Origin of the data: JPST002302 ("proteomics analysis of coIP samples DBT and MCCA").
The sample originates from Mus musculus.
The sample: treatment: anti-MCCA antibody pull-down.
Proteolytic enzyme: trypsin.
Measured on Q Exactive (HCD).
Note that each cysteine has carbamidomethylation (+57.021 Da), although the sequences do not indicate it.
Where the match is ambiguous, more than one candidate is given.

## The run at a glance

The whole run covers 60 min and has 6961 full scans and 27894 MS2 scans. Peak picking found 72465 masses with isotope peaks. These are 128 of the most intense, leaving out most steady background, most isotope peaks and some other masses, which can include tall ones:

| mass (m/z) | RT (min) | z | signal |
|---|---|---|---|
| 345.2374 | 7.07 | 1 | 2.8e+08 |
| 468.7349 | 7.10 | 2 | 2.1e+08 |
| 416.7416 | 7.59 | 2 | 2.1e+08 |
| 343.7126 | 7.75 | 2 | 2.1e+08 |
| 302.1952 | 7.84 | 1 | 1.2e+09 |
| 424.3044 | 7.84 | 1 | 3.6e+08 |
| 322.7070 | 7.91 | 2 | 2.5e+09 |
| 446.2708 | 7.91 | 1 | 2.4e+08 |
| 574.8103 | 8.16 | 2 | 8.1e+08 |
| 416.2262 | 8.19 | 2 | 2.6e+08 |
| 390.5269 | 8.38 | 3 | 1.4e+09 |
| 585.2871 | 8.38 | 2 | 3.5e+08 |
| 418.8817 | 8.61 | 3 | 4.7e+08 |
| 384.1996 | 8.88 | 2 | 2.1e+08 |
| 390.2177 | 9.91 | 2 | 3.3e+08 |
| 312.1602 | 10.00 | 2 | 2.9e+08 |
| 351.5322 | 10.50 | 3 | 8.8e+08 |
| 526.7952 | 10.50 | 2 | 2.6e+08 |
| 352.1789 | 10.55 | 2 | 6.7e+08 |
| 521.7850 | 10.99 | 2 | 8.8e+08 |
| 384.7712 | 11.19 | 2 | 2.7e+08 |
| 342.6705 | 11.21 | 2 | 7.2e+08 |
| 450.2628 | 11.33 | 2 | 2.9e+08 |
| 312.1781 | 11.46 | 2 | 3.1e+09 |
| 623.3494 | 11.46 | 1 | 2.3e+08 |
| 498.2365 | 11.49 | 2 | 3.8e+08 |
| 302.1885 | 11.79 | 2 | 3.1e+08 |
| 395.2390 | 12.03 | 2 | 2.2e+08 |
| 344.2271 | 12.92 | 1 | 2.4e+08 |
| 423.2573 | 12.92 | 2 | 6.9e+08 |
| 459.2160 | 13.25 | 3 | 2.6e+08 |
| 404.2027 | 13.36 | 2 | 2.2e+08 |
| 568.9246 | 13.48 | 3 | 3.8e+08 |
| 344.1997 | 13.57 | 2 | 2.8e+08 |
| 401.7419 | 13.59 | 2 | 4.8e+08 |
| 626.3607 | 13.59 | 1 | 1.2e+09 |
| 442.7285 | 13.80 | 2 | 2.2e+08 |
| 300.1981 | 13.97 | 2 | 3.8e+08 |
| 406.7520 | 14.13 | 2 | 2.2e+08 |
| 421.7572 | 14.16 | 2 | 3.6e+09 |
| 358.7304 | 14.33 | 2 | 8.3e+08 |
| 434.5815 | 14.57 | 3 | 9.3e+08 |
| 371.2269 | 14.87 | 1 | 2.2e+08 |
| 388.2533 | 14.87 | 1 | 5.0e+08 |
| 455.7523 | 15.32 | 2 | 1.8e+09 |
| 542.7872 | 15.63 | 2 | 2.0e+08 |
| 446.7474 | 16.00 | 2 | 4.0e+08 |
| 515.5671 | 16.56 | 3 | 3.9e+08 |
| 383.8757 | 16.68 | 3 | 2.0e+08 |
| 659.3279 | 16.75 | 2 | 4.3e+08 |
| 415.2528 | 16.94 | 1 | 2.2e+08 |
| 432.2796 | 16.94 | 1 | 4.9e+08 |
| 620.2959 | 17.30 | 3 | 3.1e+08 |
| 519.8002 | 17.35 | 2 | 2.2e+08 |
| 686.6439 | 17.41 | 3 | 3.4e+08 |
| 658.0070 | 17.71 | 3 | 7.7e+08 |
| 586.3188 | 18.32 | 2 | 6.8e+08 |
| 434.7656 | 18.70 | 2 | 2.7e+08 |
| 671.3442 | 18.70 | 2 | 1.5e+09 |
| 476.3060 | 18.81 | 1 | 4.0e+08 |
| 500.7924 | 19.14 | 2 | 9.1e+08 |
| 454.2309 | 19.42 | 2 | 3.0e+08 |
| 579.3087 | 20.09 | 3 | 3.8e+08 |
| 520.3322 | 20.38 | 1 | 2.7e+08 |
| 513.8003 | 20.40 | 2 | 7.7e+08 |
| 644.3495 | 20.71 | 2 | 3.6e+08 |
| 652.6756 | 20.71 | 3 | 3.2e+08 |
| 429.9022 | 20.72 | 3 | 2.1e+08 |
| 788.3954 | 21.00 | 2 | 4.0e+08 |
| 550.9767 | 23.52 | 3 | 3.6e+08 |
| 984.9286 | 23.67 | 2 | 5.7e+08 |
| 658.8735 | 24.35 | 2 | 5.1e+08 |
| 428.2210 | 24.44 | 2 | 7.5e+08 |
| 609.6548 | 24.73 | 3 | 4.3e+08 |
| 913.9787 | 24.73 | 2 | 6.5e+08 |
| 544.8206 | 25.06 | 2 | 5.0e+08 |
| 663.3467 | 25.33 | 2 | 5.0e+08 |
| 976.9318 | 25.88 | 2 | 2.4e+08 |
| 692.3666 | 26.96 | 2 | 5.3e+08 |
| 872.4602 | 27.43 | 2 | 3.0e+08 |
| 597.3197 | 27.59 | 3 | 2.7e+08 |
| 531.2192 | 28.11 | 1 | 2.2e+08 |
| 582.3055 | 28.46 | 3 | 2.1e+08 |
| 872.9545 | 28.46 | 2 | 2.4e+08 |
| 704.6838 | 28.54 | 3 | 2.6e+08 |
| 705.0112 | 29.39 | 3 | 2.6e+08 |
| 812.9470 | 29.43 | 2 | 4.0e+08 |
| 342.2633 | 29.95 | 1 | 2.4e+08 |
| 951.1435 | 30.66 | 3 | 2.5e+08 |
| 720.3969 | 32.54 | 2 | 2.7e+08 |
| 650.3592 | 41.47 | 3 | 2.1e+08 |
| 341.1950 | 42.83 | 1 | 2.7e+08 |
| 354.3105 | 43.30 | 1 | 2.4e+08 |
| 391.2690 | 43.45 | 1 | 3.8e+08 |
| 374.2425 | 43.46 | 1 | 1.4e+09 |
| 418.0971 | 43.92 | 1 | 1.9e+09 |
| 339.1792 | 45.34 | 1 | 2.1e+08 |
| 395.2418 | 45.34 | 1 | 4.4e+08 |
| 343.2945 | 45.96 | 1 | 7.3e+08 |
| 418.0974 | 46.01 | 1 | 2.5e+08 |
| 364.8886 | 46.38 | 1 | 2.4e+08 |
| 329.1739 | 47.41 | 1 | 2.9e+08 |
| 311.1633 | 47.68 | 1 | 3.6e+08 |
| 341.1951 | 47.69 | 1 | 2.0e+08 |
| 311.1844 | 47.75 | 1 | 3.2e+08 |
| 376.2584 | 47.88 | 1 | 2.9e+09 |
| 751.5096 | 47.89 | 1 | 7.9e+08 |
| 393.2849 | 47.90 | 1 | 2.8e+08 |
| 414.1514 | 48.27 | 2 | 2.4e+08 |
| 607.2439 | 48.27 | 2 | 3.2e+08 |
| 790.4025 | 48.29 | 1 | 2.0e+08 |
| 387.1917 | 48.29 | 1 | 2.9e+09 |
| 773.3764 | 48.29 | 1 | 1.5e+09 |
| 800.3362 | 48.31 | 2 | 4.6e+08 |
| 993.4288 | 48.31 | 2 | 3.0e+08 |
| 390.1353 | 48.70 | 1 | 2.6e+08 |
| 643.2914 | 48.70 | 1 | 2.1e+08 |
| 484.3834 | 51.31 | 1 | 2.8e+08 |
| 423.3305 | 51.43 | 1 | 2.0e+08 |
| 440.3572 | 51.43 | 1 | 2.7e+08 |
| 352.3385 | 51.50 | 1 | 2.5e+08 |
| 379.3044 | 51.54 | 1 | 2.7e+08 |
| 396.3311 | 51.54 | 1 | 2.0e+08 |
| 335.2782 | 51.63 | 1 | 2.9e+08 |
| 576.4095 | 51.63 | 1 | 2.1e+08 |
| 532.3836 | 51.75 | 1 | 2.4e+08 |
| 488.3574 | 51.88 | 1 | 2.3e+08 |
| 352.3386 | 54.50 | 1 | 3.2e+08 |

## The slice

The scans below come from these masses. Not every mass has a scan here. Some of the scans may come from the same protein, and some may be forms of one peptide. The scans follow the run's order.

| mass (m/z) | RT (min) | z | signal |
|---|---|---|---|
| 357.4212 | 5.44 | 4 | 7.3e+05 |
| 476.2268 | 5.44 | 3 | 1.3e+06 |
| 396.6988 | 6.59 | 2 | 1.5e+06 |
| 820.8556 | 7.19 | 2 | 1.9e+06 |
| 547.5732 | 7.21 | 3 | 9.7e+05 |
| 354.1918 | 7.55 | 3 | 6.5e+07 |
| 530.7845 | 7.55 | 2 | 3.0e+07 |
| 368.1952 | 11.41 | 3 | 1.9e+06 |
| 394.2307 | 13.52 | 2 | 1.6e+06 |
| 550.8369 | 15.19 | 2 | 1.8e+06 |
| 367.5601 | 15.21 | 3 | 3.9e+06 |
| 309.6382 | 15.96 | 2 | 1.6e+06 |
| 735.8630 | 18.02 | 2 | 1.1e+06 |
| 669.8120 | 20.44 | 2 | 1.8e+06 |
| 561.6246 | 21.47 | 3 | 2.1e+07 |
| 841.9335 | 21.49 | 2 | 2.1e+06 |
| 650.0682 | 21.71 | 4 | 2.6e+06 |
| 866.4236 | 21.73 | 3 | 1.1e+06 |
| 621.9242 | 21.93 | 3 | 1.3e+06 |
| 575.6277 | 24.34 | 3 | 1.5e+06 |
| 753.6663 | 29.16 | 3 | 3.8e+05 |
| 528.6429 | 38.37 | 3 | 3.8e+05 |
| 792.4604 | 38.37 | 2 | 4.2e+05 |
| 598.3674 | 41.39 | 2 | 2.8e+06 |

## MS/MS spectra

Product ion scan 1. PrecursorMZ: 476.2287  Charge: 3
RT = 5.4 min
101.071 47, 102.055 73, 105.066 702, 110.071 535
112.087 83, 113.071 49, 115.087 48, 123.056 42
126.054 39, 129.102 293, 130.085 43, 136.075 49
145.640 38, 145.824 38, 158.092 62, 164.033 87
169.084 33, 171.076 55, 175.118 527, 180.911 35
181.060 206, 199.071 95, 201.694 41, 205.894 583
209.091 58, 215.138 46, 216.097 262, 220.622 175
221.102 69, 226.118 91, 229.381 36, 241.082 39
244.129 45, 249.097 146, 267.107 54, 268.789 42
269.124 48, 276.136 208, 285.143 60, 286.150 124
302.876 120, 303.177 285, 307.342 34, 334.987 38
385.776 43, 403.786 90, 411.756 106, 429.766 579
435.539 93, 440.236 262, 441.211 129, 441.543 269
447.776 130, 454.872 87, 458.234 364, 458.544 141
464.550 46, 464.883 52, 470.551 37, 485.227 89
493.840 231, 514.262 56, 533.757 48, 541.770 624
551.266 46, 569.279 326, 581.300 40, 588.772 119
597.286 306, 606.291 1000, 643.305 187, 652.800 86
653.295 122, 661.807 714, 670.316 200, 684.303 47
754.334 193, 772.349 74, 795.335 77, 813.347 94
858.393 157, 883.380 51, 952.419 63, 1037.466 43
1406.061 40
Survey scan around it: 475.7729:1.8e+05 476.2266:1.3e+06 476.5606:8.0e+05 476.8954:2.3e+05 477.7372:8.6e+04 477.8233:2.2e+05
Matched peaks:
175.118: y1
303.177: y2
440.236: y3
220.622: y3^2
569.279: y4
285.143: y4^2
684.303: y5
813.347: y6
485.227: y7^2
541.770: y8^2
606.291: y9^2
670.316: y10^2
216.097: b2
858.393: b7
158.092: y1-NH3
286.150: y2-NH3
551.266: y4-H2O
276.136: y4-H2O^2
795.335: y6-H2O
952.419: y7-NH3
597.286: y9-H2O^2
661.807: y10-NH3^2
199.071: b2-NH3
470.551: precursor-NH3^3
249.097: internal EH-H2O
267.107: internal EH
514.262: internal LRED
101.071: imm(Q)
102.055: imm(E)
110.071: imm(H)
112.087: imm(R-NH3)
ID: SQELREDEHQR (confidence 0.99)
Protein: AFG1-like ATPase (Afg1l, Q3V384)

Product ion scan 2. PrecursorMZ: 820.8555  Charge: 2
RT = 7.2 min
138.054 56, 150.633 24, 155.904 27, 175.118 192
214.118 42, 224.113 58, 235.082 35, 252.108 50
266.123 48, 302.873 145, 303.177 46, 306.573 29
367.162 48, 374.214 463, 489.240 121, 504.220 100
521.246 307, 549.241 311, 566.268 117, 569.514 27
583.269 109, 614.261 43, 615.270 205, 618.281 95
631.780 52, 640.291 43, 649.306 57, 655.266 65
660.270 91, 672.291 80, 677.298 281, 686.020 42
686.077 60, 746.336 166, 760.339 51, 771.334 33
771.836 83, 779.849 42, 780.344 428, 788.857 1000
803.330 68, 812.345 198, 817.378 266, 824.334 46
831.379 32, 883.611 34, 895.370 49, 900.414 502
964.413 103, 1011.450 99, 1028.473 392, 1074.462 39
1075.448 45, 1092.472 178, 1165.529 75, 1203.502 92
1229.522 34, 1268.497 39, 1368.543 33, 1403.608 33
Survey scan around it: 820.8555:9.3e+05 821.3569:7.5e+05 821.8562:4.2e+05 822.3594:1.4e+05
Matched peaks:
175.118: y1
303.177: y2
374.214: y3
489.240: y4
618.281: y5
746.336: y6
817.378: y7
964.413: y8
1092.472: y9
1229.522: y10
615.270: y10^2
672.291: y11^2
549.241: b5
677.298: b6
824.334: b7
895.370: b8
900.414: y8-CH4SO
1028.473: y9-CH4SO
1074.462: y9-H2O
1075.448: y9-NH3
1165.529: y10-CH4SO
583.269: y10-CH4SO^2
640.291: y11-CH4SO^2
660.270: b6-NH3
760.339: b7-CH4SO
1203.502: b11-CH4SO
521.246: a5
649.306: a6
788.857: precursor-CH4SO^2
812.345: precursor-NH3^2
ID: (-17.03)-QSVNHQM(+15.99)AQEDAQR (confidence 0.99)
Protein: Annexin A7 (Anxa7, Q07076)

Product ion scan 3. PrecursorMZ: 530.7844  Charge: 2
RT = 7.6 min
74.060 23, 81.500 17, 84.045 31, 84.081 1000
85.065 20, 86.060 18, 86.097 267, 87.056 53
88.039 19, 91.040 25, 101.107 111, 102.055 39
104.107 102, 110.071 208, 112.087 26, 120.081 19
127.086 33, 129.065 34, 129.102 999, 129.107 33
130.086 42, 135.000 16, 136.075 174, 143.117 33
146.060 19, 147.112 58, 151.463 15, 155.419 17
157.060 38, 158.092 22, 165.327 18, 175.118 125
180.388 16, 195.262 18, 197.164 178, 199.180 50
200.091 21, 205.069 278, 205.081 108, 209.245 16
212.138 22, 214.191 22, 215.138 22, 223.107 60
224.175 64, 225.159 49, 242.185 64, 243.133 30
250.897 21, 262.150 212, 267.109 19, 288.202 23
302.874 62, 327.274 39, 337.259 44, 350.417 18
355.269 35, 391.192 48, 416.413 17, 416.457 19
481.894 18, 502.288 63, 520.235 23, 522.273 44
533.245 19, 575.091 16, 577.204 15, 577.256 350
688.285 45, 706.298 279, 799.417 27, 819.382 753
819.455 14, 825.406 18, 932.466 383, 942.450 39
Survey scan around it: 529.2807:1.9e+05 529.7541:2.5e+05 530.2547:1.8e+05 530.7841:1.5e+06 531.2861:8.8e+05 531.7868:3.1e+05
Matched peaks:
175.118: y1
262.150: y2
391.192: y3
520.235: y4
577.256: y5
706.298: y6
819.382: y7
932.466: y8
242.185: b2
355.269: b3
799.417: b7
158.092: y1-NH3
688.285: y6-H2O
224.175: b2-H2O
225.159: b2-NH3
337.259: b3-H2O
101.107: a1
214.191: a2
327.274: a3
522.273: precursor-NH3^2
215.138: internal LE-CO
243.133: internal LE
84.045: imm(E-H2O)
84.081: imm(K-NH3)
86.097: imm(L/I)
102.055: imm(E)
112.087: imm(R-NH3)
ID: KLLEGEESR (confidence 0.99)
Protein: Vimentin (Vim, P20152) (or a close relative)

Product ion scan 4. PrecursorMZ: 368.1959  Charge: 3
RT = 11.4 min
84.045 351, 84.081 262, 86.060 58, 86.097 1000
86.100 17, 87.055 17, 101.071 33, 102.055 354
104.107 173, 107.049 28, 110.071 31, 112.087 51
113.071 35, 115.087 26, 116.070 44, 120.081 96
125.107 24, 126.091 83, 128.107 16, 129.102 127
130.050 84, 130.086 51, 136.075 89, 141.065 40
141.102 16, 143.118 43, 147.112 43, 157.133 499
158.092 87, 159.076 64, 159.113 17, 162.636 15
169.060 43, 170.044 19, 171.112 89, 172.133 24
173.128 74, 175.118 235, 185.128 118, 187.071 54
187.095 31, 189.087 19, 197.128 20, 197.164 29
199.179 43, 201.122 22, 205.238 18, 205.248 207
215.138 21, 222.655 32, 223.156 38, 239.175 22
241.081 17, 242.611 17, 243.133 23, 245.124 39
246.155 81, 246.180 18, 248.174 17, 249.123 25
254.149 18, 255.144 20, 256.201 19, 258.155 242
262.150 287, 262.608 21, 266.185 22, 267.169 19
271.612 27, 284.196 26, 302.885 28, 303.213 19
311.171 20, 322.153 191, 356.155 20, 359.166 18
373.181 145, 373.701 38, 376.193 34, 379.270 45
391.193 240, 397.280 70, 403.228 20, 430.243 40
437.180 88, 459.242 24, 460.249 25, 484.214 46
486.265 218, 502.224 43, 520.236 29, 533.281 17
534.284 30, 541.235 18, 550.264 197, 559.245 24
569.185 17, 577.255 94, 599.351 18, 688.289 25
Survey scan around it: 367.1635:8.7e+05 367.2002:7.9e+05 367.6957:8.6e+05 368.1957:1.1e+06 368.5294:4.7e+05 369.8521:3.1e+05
Relative to scan 3, this peptide measures about 42.01 Da heavier. The peaks in common include scan 3's y1, y2, y3, y4 and y5. Shifted by that mass: that scan's b2 to 284.196, b3 to 397.280.
Matched peaks:
175.118: y1
262.150: y2
391.193: y3
520.236: y4
577.255: y5
171.112: b1
86.060: b1^2
284.196: b2
397.280: b3
158.092: y1-NH3
245.124: y2-NH3
373.181: y3-H2O
187.095: y3-H2O^2
502.224: y4-H2O
559.245: y5-H2O
688.289: y6-H2O
266.185: b2-H2O
267.169: b2-NH3
379.270: b3-H2O
143.118: a1
256.201: a2
84.045: imm(E-H2O)
84.081: imm(K-NH3)
86.097: imm(L/I)
102.055: imm(E)
112.087: imm(R-NH3)
ID: (+42.01)-KLLEGEESR (confidence 0.75) or K(+42.01)LLEGEESR (confidence 0.05)
Protein: Vimentin (Vim, P20152) (or a close relative), if the peptide is right

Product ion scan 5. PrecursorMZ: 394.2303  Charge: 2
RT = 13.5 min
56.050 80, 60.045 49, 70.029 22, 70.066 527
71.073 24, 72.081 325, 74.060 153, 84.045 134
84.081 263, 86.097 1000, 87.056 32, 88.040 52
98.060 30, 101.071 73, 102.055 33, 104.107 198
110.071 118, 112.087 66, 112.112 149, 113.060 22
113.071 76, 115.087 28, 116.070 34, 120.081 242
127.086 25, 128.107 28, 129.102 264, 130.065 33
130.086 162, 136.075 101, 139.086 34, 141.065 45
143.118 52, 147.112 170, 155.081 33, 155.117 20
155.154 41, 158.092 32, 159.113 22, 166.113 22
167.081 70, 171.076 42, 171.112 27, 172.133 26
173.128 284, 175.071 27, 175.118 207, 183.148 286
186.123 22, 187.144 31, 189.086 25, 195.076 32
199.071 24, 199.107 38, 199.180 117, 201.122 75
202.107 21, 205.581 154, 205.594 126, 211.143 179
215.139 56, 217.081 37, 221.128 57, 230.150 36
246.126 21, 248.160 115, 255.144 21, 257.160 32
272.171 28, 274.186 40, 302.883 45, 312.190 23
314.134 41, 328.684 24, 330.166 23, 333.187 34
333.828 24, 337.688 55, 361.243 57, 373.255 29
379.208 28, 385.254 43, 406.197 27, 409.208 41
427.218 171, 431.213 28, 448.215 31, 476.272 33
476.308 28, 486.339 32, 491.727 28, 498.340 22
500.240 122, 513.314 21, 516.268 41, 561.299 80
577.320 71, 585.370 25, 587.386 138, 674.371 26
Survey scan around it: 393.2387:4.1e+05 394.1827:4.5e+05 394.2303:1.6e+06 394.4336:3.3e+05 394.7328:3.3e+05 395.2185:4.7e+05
Matched peaks: nothing assigned
ID: none found

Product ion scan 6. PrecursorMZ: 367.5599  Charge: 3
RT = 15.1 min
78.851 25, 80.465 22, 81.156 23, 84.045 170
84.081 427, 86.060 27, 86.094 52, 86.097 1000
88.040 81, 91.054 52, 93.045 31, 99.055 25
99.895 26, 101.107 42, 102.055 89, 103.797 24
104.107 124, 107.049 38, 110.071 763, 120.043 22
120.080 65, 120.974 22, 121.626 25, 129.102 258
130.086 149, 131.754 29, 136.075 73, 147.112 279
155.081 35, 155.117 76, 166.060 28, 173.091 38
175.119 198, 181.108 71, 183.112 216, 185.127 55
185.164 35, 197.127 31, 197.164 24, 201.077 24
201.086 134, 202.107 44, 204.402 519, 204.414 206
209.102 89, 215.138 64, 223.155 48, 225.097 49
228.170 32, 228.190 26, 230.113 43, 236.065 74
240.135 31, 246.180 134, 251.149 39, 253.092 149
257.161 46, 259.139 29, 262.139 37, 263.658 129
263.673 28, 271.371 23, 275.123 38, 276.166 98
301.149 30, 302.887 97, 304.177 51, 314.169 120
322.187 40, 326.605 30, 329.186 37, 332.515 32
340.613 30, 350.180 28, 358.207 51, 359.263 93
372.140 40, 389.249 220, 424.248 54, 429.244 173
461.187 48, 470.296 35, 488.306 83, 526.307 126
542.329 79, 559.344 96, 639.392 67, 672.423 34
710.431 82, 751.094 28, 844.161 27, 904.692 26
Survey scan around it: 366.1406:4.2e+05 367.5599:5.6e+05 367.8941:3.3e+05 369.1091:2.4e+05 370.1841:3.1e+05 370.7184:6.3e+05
Matched peaks:
147.112: y1
246.180: y2
359.263: y3
488.306: y4
559.344: y5
672.423: y6
257.161: b2
358.207: b3
429.244: b4
542.329: b5
129.102: y1-H2O
130.086: y1-NH3
228.170: y2-H2O
470.296: y4-H2O
240.135: b2-NH3
120.080: b2-H2O^2
101.107: a1
301.149: internal QTA
314.169: internal LAE
84.045: imm(E-H2O)
84.081: imm(K-NH3)
86.097: imm(L/I)
102.055: imm(E)
ID: KQTALAELVK (confidence 0.99)
Protein: Albumin (Alb, P07724)

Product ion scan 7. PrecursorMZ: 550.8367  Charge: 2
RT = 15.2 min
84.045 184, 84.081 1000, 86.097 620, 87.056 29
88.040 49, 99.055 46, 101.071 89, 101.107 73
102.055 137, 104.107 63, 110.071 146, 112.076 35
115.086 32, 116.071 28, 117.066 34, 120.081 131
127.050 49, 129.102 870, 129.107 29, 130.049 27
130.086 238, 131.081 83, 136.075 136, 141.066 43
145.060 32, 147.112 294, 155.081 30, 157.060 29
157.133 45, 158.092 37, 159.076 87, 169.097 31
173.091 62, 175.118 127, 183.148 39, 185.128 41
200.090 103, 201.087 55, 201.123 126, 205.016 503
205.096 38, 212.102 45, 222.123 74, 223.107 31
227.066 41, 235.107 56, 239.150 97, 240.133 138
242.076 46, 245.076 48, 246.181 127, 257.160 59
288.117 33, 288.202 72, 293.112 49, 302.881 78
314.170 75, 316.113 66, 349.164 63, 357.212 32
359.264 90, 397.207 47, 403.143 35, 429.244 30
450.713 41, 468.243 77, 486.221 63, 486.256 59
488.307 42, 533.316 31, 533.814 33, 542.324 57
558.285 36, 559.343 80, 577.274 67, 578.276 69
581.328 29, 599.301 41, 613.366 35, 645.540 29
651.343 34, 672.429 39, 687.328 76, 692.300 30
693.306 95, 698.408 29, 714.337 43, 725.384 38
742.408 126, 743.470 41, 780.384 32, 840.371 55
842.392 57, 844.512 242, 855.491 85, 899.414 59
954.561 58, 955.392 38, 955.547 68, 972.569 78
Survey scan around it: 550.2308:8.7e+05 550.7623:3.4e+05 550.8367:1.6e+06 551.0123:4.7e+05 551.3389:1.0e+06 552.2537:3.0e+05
Same neutral mass as scan 6, in a different charge state and at about the same time. Shared peaks include that scan's b4, b5, y1, y2, y3, y4, y5 and y6.
Matched peaks:
147.112: y1
246.181: y2
359.264: y3
488.307: y4
559.343: y5
672.429: y6
743.470: y7
844.512: y8
972.569: y9
257.160: b2
429.244: b4
542.324: b5
613.366: b6
742.408: b7
855.491: b8
954.561: b9
129.102: y1-H2O
130.086: y1-NH3
955.547: y9-NH3
239.150: b2-H2O
240.133: b2-NH3
725.384: b7-NH3
101.107: a1
314.170: internal LAE
357.212: internal TALA
84.045: imm(E-H2O)
84.081: imm(K-NH3)
86.097: imm(L/I)
101.071: imm(Q)
102.055: imm(E)
ID: KQTALAELVK (confidence 0.99)
Protein: Albumin (Alb, P07724)

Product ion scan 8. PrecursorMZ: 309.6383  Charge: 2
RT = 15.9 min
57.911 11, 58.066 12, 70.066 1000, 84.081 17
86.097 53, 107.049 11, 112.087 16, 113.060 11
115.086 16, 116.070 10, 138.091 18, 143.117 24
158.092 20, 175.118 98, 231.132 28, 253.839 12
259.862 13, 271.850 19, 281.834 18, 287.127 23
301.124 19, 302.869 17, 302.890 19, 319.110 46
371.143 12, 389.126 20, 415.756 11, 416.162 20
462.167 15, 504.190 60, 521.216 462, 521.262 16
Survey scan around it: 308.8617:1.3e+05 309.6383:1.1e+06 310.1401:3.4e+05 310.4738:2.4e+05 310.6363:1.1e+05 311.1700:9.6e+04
Matched peaks: nothing assigned
ID: none found

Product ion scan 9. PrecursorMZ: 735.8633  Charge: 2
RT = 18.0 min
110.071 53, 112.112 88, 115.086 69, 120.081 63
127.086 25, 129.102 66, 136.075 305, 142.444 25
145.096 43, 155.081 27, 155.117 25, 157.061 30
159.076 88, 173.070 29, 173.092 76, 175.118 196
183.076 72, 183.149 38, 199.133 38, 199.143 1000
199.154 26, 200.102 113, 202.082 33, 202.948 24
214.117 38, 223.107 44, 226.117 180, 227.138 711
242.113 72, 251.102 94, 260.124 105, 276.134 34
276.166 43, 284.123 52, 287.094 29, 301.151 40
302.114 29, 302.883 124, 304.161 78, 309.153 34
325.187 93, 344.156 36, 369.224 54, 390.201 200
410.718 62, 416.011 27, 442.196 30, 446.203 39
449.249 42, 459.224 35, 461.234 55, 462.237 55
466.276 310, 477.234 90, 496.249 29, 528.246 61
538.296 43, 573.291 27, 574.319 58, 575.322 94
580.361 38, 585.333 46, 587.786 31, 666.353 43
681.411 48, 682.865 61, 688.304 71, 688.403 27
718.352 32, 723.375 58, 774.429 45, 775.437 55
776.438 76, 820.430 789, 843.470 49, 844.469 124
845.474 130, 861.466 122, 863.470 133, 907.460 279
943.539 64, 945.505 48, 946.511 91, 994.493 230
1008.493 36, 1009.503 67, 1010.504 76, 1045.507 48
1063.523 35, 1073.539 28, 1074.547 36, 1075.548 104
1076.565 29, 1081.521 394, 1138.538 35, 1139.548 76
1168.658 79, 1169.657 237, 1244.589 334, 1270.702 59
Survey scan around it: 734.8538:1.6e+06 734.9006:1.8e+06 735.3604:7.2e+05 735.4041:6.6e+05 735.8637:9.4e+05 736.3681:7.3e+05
Matched peaks:
175.118: y1
276.166: y2
538.296: y4
666.353: y6
723.375: y7
820.430: y8
410.718: y8^2
907.460: y9
994.493: y10
1081.521: y11
1244.589: y12
227.138: b2
390.201: b3
477.234: b4
1063.523: y11-H2O
459.224: b4-H2O
199.143: a2
127.086: internal PG-CO
155.081: internal PG
223.107: internal YS-CO
242.113: internal SPG
251.102: internal YS
446.203: internal PGGAY
136.075: imm(Y)
ID: (+26.02)-SLYSSSPGGAYVTR (confidence 0.80)
Protein: Vimentin (Vim, P20152), if the peptide is right

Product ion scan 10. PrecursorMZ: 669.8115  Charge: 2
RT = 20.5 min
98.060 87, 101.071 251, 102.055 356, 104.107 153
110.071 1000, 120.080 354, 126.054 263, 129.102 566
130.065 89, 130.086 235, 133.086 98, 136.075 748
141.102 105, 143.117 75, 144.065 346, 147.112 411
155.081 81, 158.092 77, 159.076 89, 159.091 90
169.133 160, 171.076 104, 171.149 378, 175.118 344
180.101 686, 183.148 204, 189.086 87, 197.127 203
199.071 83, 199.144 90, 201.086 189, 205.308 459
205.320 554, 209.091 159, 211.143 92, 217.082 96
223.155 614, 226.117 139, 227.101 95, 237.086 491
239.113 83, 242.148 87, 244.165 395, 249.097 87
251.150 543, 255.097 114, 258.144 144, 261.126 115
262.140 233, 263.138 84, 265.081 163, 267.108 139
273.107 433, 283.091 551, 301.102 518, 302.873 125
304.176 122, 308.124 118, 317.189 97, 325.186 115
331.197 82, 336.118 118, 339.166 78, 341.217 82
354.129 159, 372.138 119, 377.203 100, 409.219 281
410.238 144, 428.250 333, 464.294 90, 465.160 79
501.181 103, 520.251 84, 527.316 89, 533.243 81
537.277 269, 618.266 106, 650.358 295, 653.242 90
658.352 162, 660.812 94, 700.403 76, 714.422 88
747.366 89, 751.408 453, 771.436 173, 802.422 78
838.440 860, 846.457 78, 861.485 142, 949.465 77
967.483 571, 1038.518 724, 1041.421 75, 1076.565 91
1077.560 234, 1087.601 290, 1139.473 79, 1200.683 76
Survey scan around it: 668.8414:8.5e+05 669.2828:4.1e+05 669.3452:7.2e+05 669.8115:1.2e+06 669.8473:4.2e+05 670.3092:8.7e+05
Matched peaks:
175.118: y1
409.219: y3
537.277: y4
650.358: y5
751.408: y6
838.440: y7
967.483: y8
1038.518: y9
301.102: b2
372.138: b3
501.181: b4
158.092: y1-NH3
304.176: y2-H2O
520.251: y4-NH3
949.465: y8-H2O
283.091: b2-H2O
354.129: b3-H2O
144.065: a1
273.107: a2
660.812: precursor-H2O^2
101.071: imm(Q)
102.055: imm(E)
120.080: imm(F)
ID: (+42.01)-EEAESTLQSFR (confidence 0.70)
Protein: Vimentin (Vim, P20152), if the peptide is right

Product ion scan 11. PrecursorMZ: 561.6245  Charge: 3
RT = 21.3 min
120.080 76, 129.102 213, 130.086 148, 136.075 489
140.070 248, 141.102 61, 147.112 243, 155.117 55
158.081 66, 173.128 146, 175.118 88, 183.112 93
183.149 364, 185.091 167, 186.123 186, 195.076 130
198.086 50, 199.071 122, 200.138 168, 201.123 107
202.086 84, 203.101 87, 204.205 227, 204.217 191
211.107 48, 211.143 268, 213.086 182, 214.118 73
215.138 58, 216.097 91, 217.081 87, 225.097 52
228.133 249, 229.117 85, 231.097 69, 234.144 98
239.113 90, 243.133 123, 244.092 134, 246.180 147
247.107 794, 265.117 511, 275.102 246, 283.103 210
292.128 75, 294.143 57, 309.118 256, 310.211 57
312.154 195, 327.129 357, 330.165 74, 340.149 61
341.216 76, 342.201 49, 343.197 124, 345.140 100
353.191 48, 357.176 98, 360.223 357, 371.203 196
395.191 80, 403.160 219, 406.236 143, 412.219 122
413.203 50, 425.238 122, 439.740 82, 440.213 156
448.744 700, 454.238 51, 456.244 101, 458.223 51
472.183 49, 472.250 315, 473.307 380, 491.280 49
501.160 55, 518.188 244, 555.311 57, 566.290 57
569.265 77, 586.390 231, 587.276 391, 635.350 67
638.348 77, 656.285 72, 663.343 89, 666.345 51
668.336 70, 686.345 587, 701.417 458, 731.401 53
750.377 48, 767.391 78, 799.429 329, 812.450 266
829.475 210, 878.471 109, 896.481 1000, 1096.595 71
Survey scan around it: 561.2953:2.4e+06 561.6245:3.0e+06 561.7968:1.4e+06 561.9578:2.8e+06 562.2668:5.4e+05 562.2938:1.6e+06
Matched peaks:
147.112: y1
234.144: y2
371.203: y3
472.250: y4
294.143: y5^2
686.345: y6
799.429: y7
896.481: y8
448.744: y8^2
231.097: b2
345.140: b3
458.223: b4
1096.595: b10
129.102: y1-H2O
130.086: y1-NH3
353.191: y3-H2O
454.238: y4-H2O
668.336: y6-H2O
878.471: y8-H2O
439.740: y8-H2O^2
213.086: b2-H2O
327.129: b3-H2O
440.213: b4-H2O
656.285: b6-H2O
203.101: a2
310.211: internal PLV
312.154: internal LES-H2O
330.165: internal LES
357.176: internal NLE
425.238: internal PLVD
663.343: internal PLVDTH
ID: ETNLESLPLVDTHSK (confidence 0.99)
Protein: Vimentin (Vim, P20152)
Likely also present: EYQDLLNVK/2 at m/z 561.29, with y2 246.180, y3 360.223, y4 473.307, y5 586.390, y6 701.417, y7 829.475

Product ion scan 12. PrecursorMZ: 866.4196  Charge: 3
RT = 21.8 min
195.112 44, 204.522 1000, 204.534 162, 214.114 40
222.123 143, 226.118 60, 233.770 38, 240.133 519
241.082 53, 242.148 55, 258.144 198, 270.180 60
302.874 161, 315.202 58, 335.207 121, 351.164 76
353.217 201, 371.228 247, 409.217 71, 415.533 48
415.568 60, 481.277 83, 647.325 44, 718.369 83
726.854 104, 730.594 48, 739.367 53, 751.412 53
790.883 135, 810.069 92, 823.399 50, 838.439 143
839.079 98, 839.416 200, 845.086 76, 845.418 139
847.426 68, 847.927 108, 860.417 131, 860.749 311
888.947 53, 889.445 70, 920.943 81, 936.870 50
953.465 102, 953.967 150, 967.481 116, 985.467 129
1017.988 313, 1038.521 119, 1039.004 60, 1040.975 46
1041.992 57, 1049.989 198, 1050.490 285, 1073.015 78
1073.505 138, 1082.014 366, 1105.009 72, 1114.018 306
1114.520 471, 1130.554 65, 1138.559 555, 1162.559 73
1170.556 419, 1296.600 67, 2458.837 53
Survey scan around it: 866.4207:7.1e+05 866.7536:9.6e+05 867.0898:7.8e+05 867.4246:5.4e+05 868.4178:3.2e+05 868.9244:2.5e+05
Matched peaks:
409.217: y3
751.412: y6
838.439: y7
967.481: y8
1038.521: y9
1296.600: y11
726.854: y12^2
790.883: y13^2
847.426: y14^2
920.943: y15^2
985.467: y16^2
1049.989: y17^2
1114.018: y18^2
1170.556: y19^2
823.399: y20^3
258.144: b2
371.228: b3
888.947: y15-CH4SO^2
953.465: y16-CH4SO^2
1017.988: y17-CH4SO^2
1040.975: y17-H2O^2
1082.014: y18-CH4SO^2
1105.009: y18-H2O^2
1138.559: y19-CH4SO^2
240.133: b2-H2O
353.217: b3-H2O
481.277: b4-H2O
739.367: b6-H2O
845.086: precursor-CH4SO^3
860.417: precursor-H2O^3
860.749: precursor-NH3^3
242.148: internal LQ
845.418: precursor-CH4SO^3 iso1
847.927: y14^2 iso1
889.445: y15-CH4SO^2 iso1
953.967: y16-CH4SO^2 iso1
1050.490: y17^2 iso1
1114.520: y18^2 iso1
ID: EKLQEEM(+15.99)LQREEAESTLQSFR (confidence 0.99)
Protein: Vimentin (Vim, P20152)

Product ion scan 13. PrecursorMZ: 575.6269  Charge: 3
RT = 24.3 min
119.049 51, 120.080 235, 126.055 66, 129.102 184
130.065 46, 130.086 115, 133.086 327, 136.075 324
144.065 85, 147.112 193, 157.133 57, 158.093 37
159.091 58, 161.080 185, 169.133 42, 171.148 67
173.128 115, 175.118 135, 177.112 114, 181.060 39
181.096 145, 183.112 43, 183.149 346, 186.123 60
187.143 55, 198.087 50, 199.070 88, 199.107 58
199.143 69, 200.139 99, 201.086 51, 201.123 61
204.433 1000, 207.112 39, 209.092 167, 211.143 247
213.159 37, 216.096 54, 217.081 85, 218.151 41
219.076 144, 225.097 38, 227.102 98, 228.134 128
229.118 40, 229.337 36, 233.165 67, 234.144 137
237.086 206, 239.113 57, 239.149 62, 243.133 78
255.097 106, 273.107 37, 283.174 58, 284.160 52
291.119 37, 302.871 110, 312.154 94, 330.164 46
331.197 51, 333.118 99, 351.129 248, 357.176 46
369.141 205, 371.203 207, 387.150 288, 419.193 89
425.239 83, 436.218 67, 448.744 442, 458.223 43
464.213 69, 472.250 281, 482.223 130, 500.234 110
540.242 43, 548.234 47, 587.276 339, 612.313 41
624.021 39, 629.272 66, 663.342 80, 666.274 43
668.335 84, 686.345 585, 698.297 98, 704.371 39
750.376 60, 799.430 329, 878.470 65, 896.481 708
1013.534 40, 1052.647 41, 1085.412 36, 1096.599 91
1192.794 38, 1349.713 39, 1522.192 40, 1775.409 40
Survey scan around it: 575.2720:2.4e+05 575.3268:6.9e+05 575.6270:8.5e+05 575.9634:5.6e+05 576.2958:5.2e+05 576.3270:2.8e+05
Relative to scan 11, the neutral mass is about 42.01 Da heavier. The peaks in common include that scan's y1, y2, y3, y4, y6, y7, y8 and y8^2. Shifted by that mass: scan 11's b2 to 273.107, b3 to 387.150, b4 to 500.234.
Matched peaks:
147.112: y1
234.144: y2
371.203: y3
472.250: y4
587.276: y5
686.345: y6
799.430: y7
896.481: y8
448.744: y8^2
1096.599: y10
273.107: b2
387.150: b3
500.234: b4
629.272: b5
129.102: y1-H2O
130.086: y1-NH3
668.335: y6-H2O
878.470: y8-H2O
255.097: b2-H2O
369.141: b3-H2O
482.223: b4-H2O
698.297: b6-H2O
144.065: a1
312.154: internal LES-H2O
330.164: internal LES
357.176: internal NLE
425.239: internal PLVD
458.223: internal TNLE
663.342: internal PLVDTH
ID: (+42.01)-ETNLESLPLVDTHSK (confidence 0.85)
Protein: Vimentin (Vim, P20152)

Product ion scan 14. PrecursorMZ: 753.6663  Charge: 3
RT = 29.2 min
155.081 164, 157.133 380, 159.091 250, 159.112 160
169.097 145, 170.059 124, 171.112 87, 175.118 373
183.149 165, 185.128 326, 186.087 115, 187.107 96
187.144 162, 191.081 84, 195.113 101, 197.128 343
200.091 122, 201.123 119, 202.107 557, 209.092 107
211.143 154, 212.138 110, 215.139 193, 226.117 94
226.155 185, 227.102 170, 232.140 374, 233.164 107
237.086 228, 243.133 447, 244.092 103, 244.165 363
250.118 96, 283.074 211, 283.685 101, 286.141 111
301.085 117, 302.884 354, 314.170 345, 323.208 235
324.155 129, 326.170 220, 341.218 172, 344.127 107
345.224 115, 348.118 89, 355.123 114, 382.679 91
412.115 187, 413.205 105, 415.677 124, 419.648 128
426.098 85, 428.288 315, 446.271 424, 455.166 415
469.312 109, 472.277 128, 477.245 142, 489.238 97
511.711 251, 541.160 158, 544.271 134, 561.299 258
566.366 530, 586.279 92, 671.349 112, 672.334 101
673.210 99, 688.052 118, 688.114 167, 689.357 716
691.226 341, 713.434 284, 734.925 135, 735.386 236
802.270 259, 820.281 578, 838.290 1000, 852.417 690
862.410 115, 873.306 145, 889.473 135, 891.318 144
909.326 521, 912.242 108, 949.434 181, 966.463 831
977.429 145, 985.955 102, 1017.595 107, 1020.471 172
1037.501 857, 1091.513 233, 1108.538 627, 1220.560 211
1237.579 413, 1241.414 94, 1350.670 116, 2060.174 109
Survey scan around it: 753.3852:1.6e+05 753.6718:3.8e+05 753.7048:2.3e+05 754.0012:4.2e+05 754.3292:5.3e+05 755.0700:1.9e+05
Matched peaks:
175.118: y1
232.140: y2
345.224: y3
446.271: y4
561.299: y5
689.357: y6
852.417: y7
966.463: y8
1037.501: y9
1108.538: y10
1237.579: y11
1350.670: y12
691.226: b5
838.290: b6
909.326: b7
544.271: y5-NH3
671.349: y6-H2O
672.334: y6-NH3
949.434: y8-NH3
1020.471: y9-NH3
1091.513: y10-NH3
1220.560: y11-NH3
301.085: b2-H2O
673.210: b5-H2O
820.281: b6-H2O
891.318: b7-H2O
157.133: internal AL-CO
171.112: internal IG
185.128: internal AL
186.087: internal AN
187.144: internal TI-CO
197.128: internal TI-H2O
215.139: internal TI
243.133: internal LE
244.092: internal EN
314.170: internal ALE
ID: (+42.01)-EM(+15.99)EENFALEAANYQDTIGR (confidence 0.45)
Protein: Vimentin (Vim, P20152), if the peptide is right

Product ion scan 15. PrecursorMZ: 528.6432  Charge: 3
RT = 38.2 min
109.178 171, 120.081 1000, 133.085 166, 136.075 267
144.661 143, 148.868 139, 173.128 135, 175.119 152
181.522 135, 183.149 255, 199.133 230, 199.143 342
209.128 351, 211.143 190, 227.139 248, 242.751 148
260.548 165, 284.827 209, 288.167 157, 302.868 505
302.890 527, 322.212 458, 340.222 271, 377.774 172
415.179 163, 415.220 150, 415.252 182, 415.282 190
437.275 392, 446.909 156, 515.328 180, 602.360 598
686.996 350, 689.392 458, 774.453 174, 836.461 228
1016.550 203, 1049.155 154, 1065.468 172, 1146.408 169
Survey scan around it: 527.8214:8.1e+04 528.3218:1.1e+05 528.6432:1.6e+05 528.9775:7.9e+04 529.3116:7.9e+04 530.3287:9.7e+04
Matched peaks:
175.119: y1
515.328: y4
602.360: y5
689.392: y6
836.461: y7
227.139: b2
340.222: b3
437.275: b4
1016.550: y9-H2O
209.128: b2-H2O
322.212: b3-H2O
199.143: a2
183.149: internal LP-CO
211.143: internal LP
120.081: imm(F)
ID: (+26.02)-ISLPLPTFSSLNLR (confidence 0.90)
Protein: Vimentin (Vim, P20152)

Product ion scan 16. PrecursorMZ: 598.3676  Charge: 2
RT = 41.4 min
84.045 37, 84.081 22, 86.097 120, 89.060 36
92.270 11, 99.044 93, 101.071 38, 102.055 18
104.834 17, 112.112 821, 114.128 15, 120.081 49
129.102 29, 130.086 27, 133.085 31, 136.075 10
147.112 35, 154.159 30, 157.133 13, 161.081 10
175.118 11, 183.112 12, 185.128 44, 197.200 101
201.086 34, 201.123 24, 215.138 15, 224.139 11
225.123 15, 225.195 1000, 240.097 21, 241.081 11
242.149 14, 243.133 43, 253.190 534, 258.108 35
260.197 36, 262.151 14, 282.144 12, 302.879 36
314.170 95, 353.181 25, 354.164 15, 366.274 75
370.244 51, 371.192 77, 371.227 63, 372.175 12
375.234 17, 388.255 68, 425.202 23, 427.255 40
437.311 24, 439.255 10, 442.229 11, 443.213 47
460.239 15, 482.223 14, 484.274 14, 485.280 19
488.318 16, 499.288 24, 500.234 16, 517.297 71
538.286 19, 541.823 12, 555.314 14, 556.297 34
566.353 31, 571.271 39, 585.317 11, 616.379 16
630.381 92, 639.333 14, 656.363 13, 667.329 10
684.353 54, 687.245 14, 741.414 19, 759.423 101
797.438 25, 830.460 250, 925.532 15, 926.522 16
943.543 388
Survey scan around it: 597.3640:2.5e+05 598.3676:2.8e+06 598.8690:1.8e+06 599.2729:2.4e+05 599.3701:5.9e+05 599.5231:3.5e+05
Matched peaks:
147.112: y1
260.197: y2
388.255: y3
517.297: y4
630.381: y5
759.423: y6
830.460: y7
943.543: y8
253.190: b2
366.274: b3
437.311: b4
566.353: b5
129.102: y1-H2O
130.086: y1-NH3
370.244: y3-H2O
371.227: y3-NH3
499.288: y4-H2O
741.414: y6-H2O
925.532: y8-H2O
926.522: y8-NH3
112.112: a1
225.195: a2
157.133: internal LA-CO
185.128: internal LA
201.086: internal AE
215.138: internal EL-CO
225.123: internal EL-H2O
240.097: internal EQ-H2O
242.149: internal QL
243.133: internal EL
258.108: internal EQ
314.170: internal LAE
353.181: internal LEQ-H2O
354.164: internal ELE-H2O
371.192: internal LEQ
372.175: internal ELE
427.255: internal LLAE
443.213: internal AELE
484.274: internal LEQL
500.234: internal ELEQ
84.045: imm(E-H2O)
84.081: imm(K-NH3)
86.097: imm(L/I)
101.071: imm(Q)
102.055: imm(E)
ID: (+26.02)-ILLAELEQLK (confidence 0.75)
Protein: Vimentin (Vim, P20152), if the peptide is right

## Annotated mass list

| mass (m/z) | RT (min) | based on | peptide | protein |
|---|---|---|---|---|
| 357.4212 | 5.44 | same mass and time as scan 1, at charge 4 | SQELREDEHQR | Afg1l |
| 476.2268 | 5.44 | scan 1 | SQELREDEHQR | Afg1l |
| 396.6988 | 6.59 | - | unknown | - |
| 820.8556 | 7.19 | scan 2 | (-17.03)-QSVNHQM(+15.99)AQEDAQR | Anxa7 |
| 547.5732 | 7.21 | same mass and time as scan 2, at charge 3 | (-17.03)-QSVNHQM(+15.99)AQEDAQR | Anxa7 |
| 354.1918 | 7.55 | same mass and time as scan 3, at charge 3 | KLLEGEESR | Vim (or a close relative) |
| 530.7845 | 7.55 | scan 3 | KLLEGEESR | Vim (or a close relative) |
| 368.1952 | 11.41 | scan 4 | (+42.01)-KLLEGEESR (uncertain) | Vim (or a close relative), if the peptide is right |
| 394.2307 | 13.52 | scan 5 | unknown | - |
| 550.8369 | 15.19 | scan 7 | KQTALAELVK | Alb |
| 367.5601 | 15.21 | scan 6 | KQTALAELVK | Alb |
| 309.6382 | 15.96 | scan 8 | unknown | - |
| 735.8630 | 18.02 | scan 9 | (+26.02)-SLYSSSPGGAYVTR (uncertain) | Vim, if the peptide is right |
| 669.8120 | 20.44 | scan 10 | (+42.01)-EEAESTLQSFR (uncertain) | Vim, if the peptide is right |
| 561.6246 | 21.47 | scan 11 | ETNLESLPLVDTHSK | Vim |
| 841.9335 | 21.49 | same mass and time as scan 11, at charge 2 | ETNLESLPLVDTHSK | Vim |
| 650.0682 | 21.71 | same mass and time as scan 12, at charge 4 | EKLQEEM(+15.99)LQREEAESTLQSFR | Vim |
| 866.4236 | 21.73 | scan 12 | EKLQEEM(+15.99)LQREEAESTLQSFR | Vim |
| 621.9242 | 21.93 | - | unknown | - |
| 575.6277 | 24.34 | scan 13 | (+42.01)-ETNLESLPLVDTHSK | Vim |
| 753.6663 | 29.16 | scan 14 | (+42.01)-EM(+15.99)EENFALEAANYQDTIGR (only a guess) | Vim, if the peptide is right |
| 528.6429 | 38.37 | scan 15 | (+26.02)-ISLPLPTFSSLNLR | Vim |
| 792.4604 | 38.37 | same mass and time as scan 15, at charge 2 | (+26.02)-ISLPLPTFSSLNLR | Vim |
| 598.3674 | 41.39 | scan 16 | (+26.02)-ILLAELEQLK (uncertain) | Vim, if the peptide is right |

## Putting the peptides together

- Scans 3, 11, 12, 13 and 15: 4 peptides of Vimentin (Vim, P20152). These scans cover residues 187-207 and 402-439 of its 466 residues. 1 of the peptides could also come from a close relative. Scans 4, 9, 10, 14 and 16 may belong here too.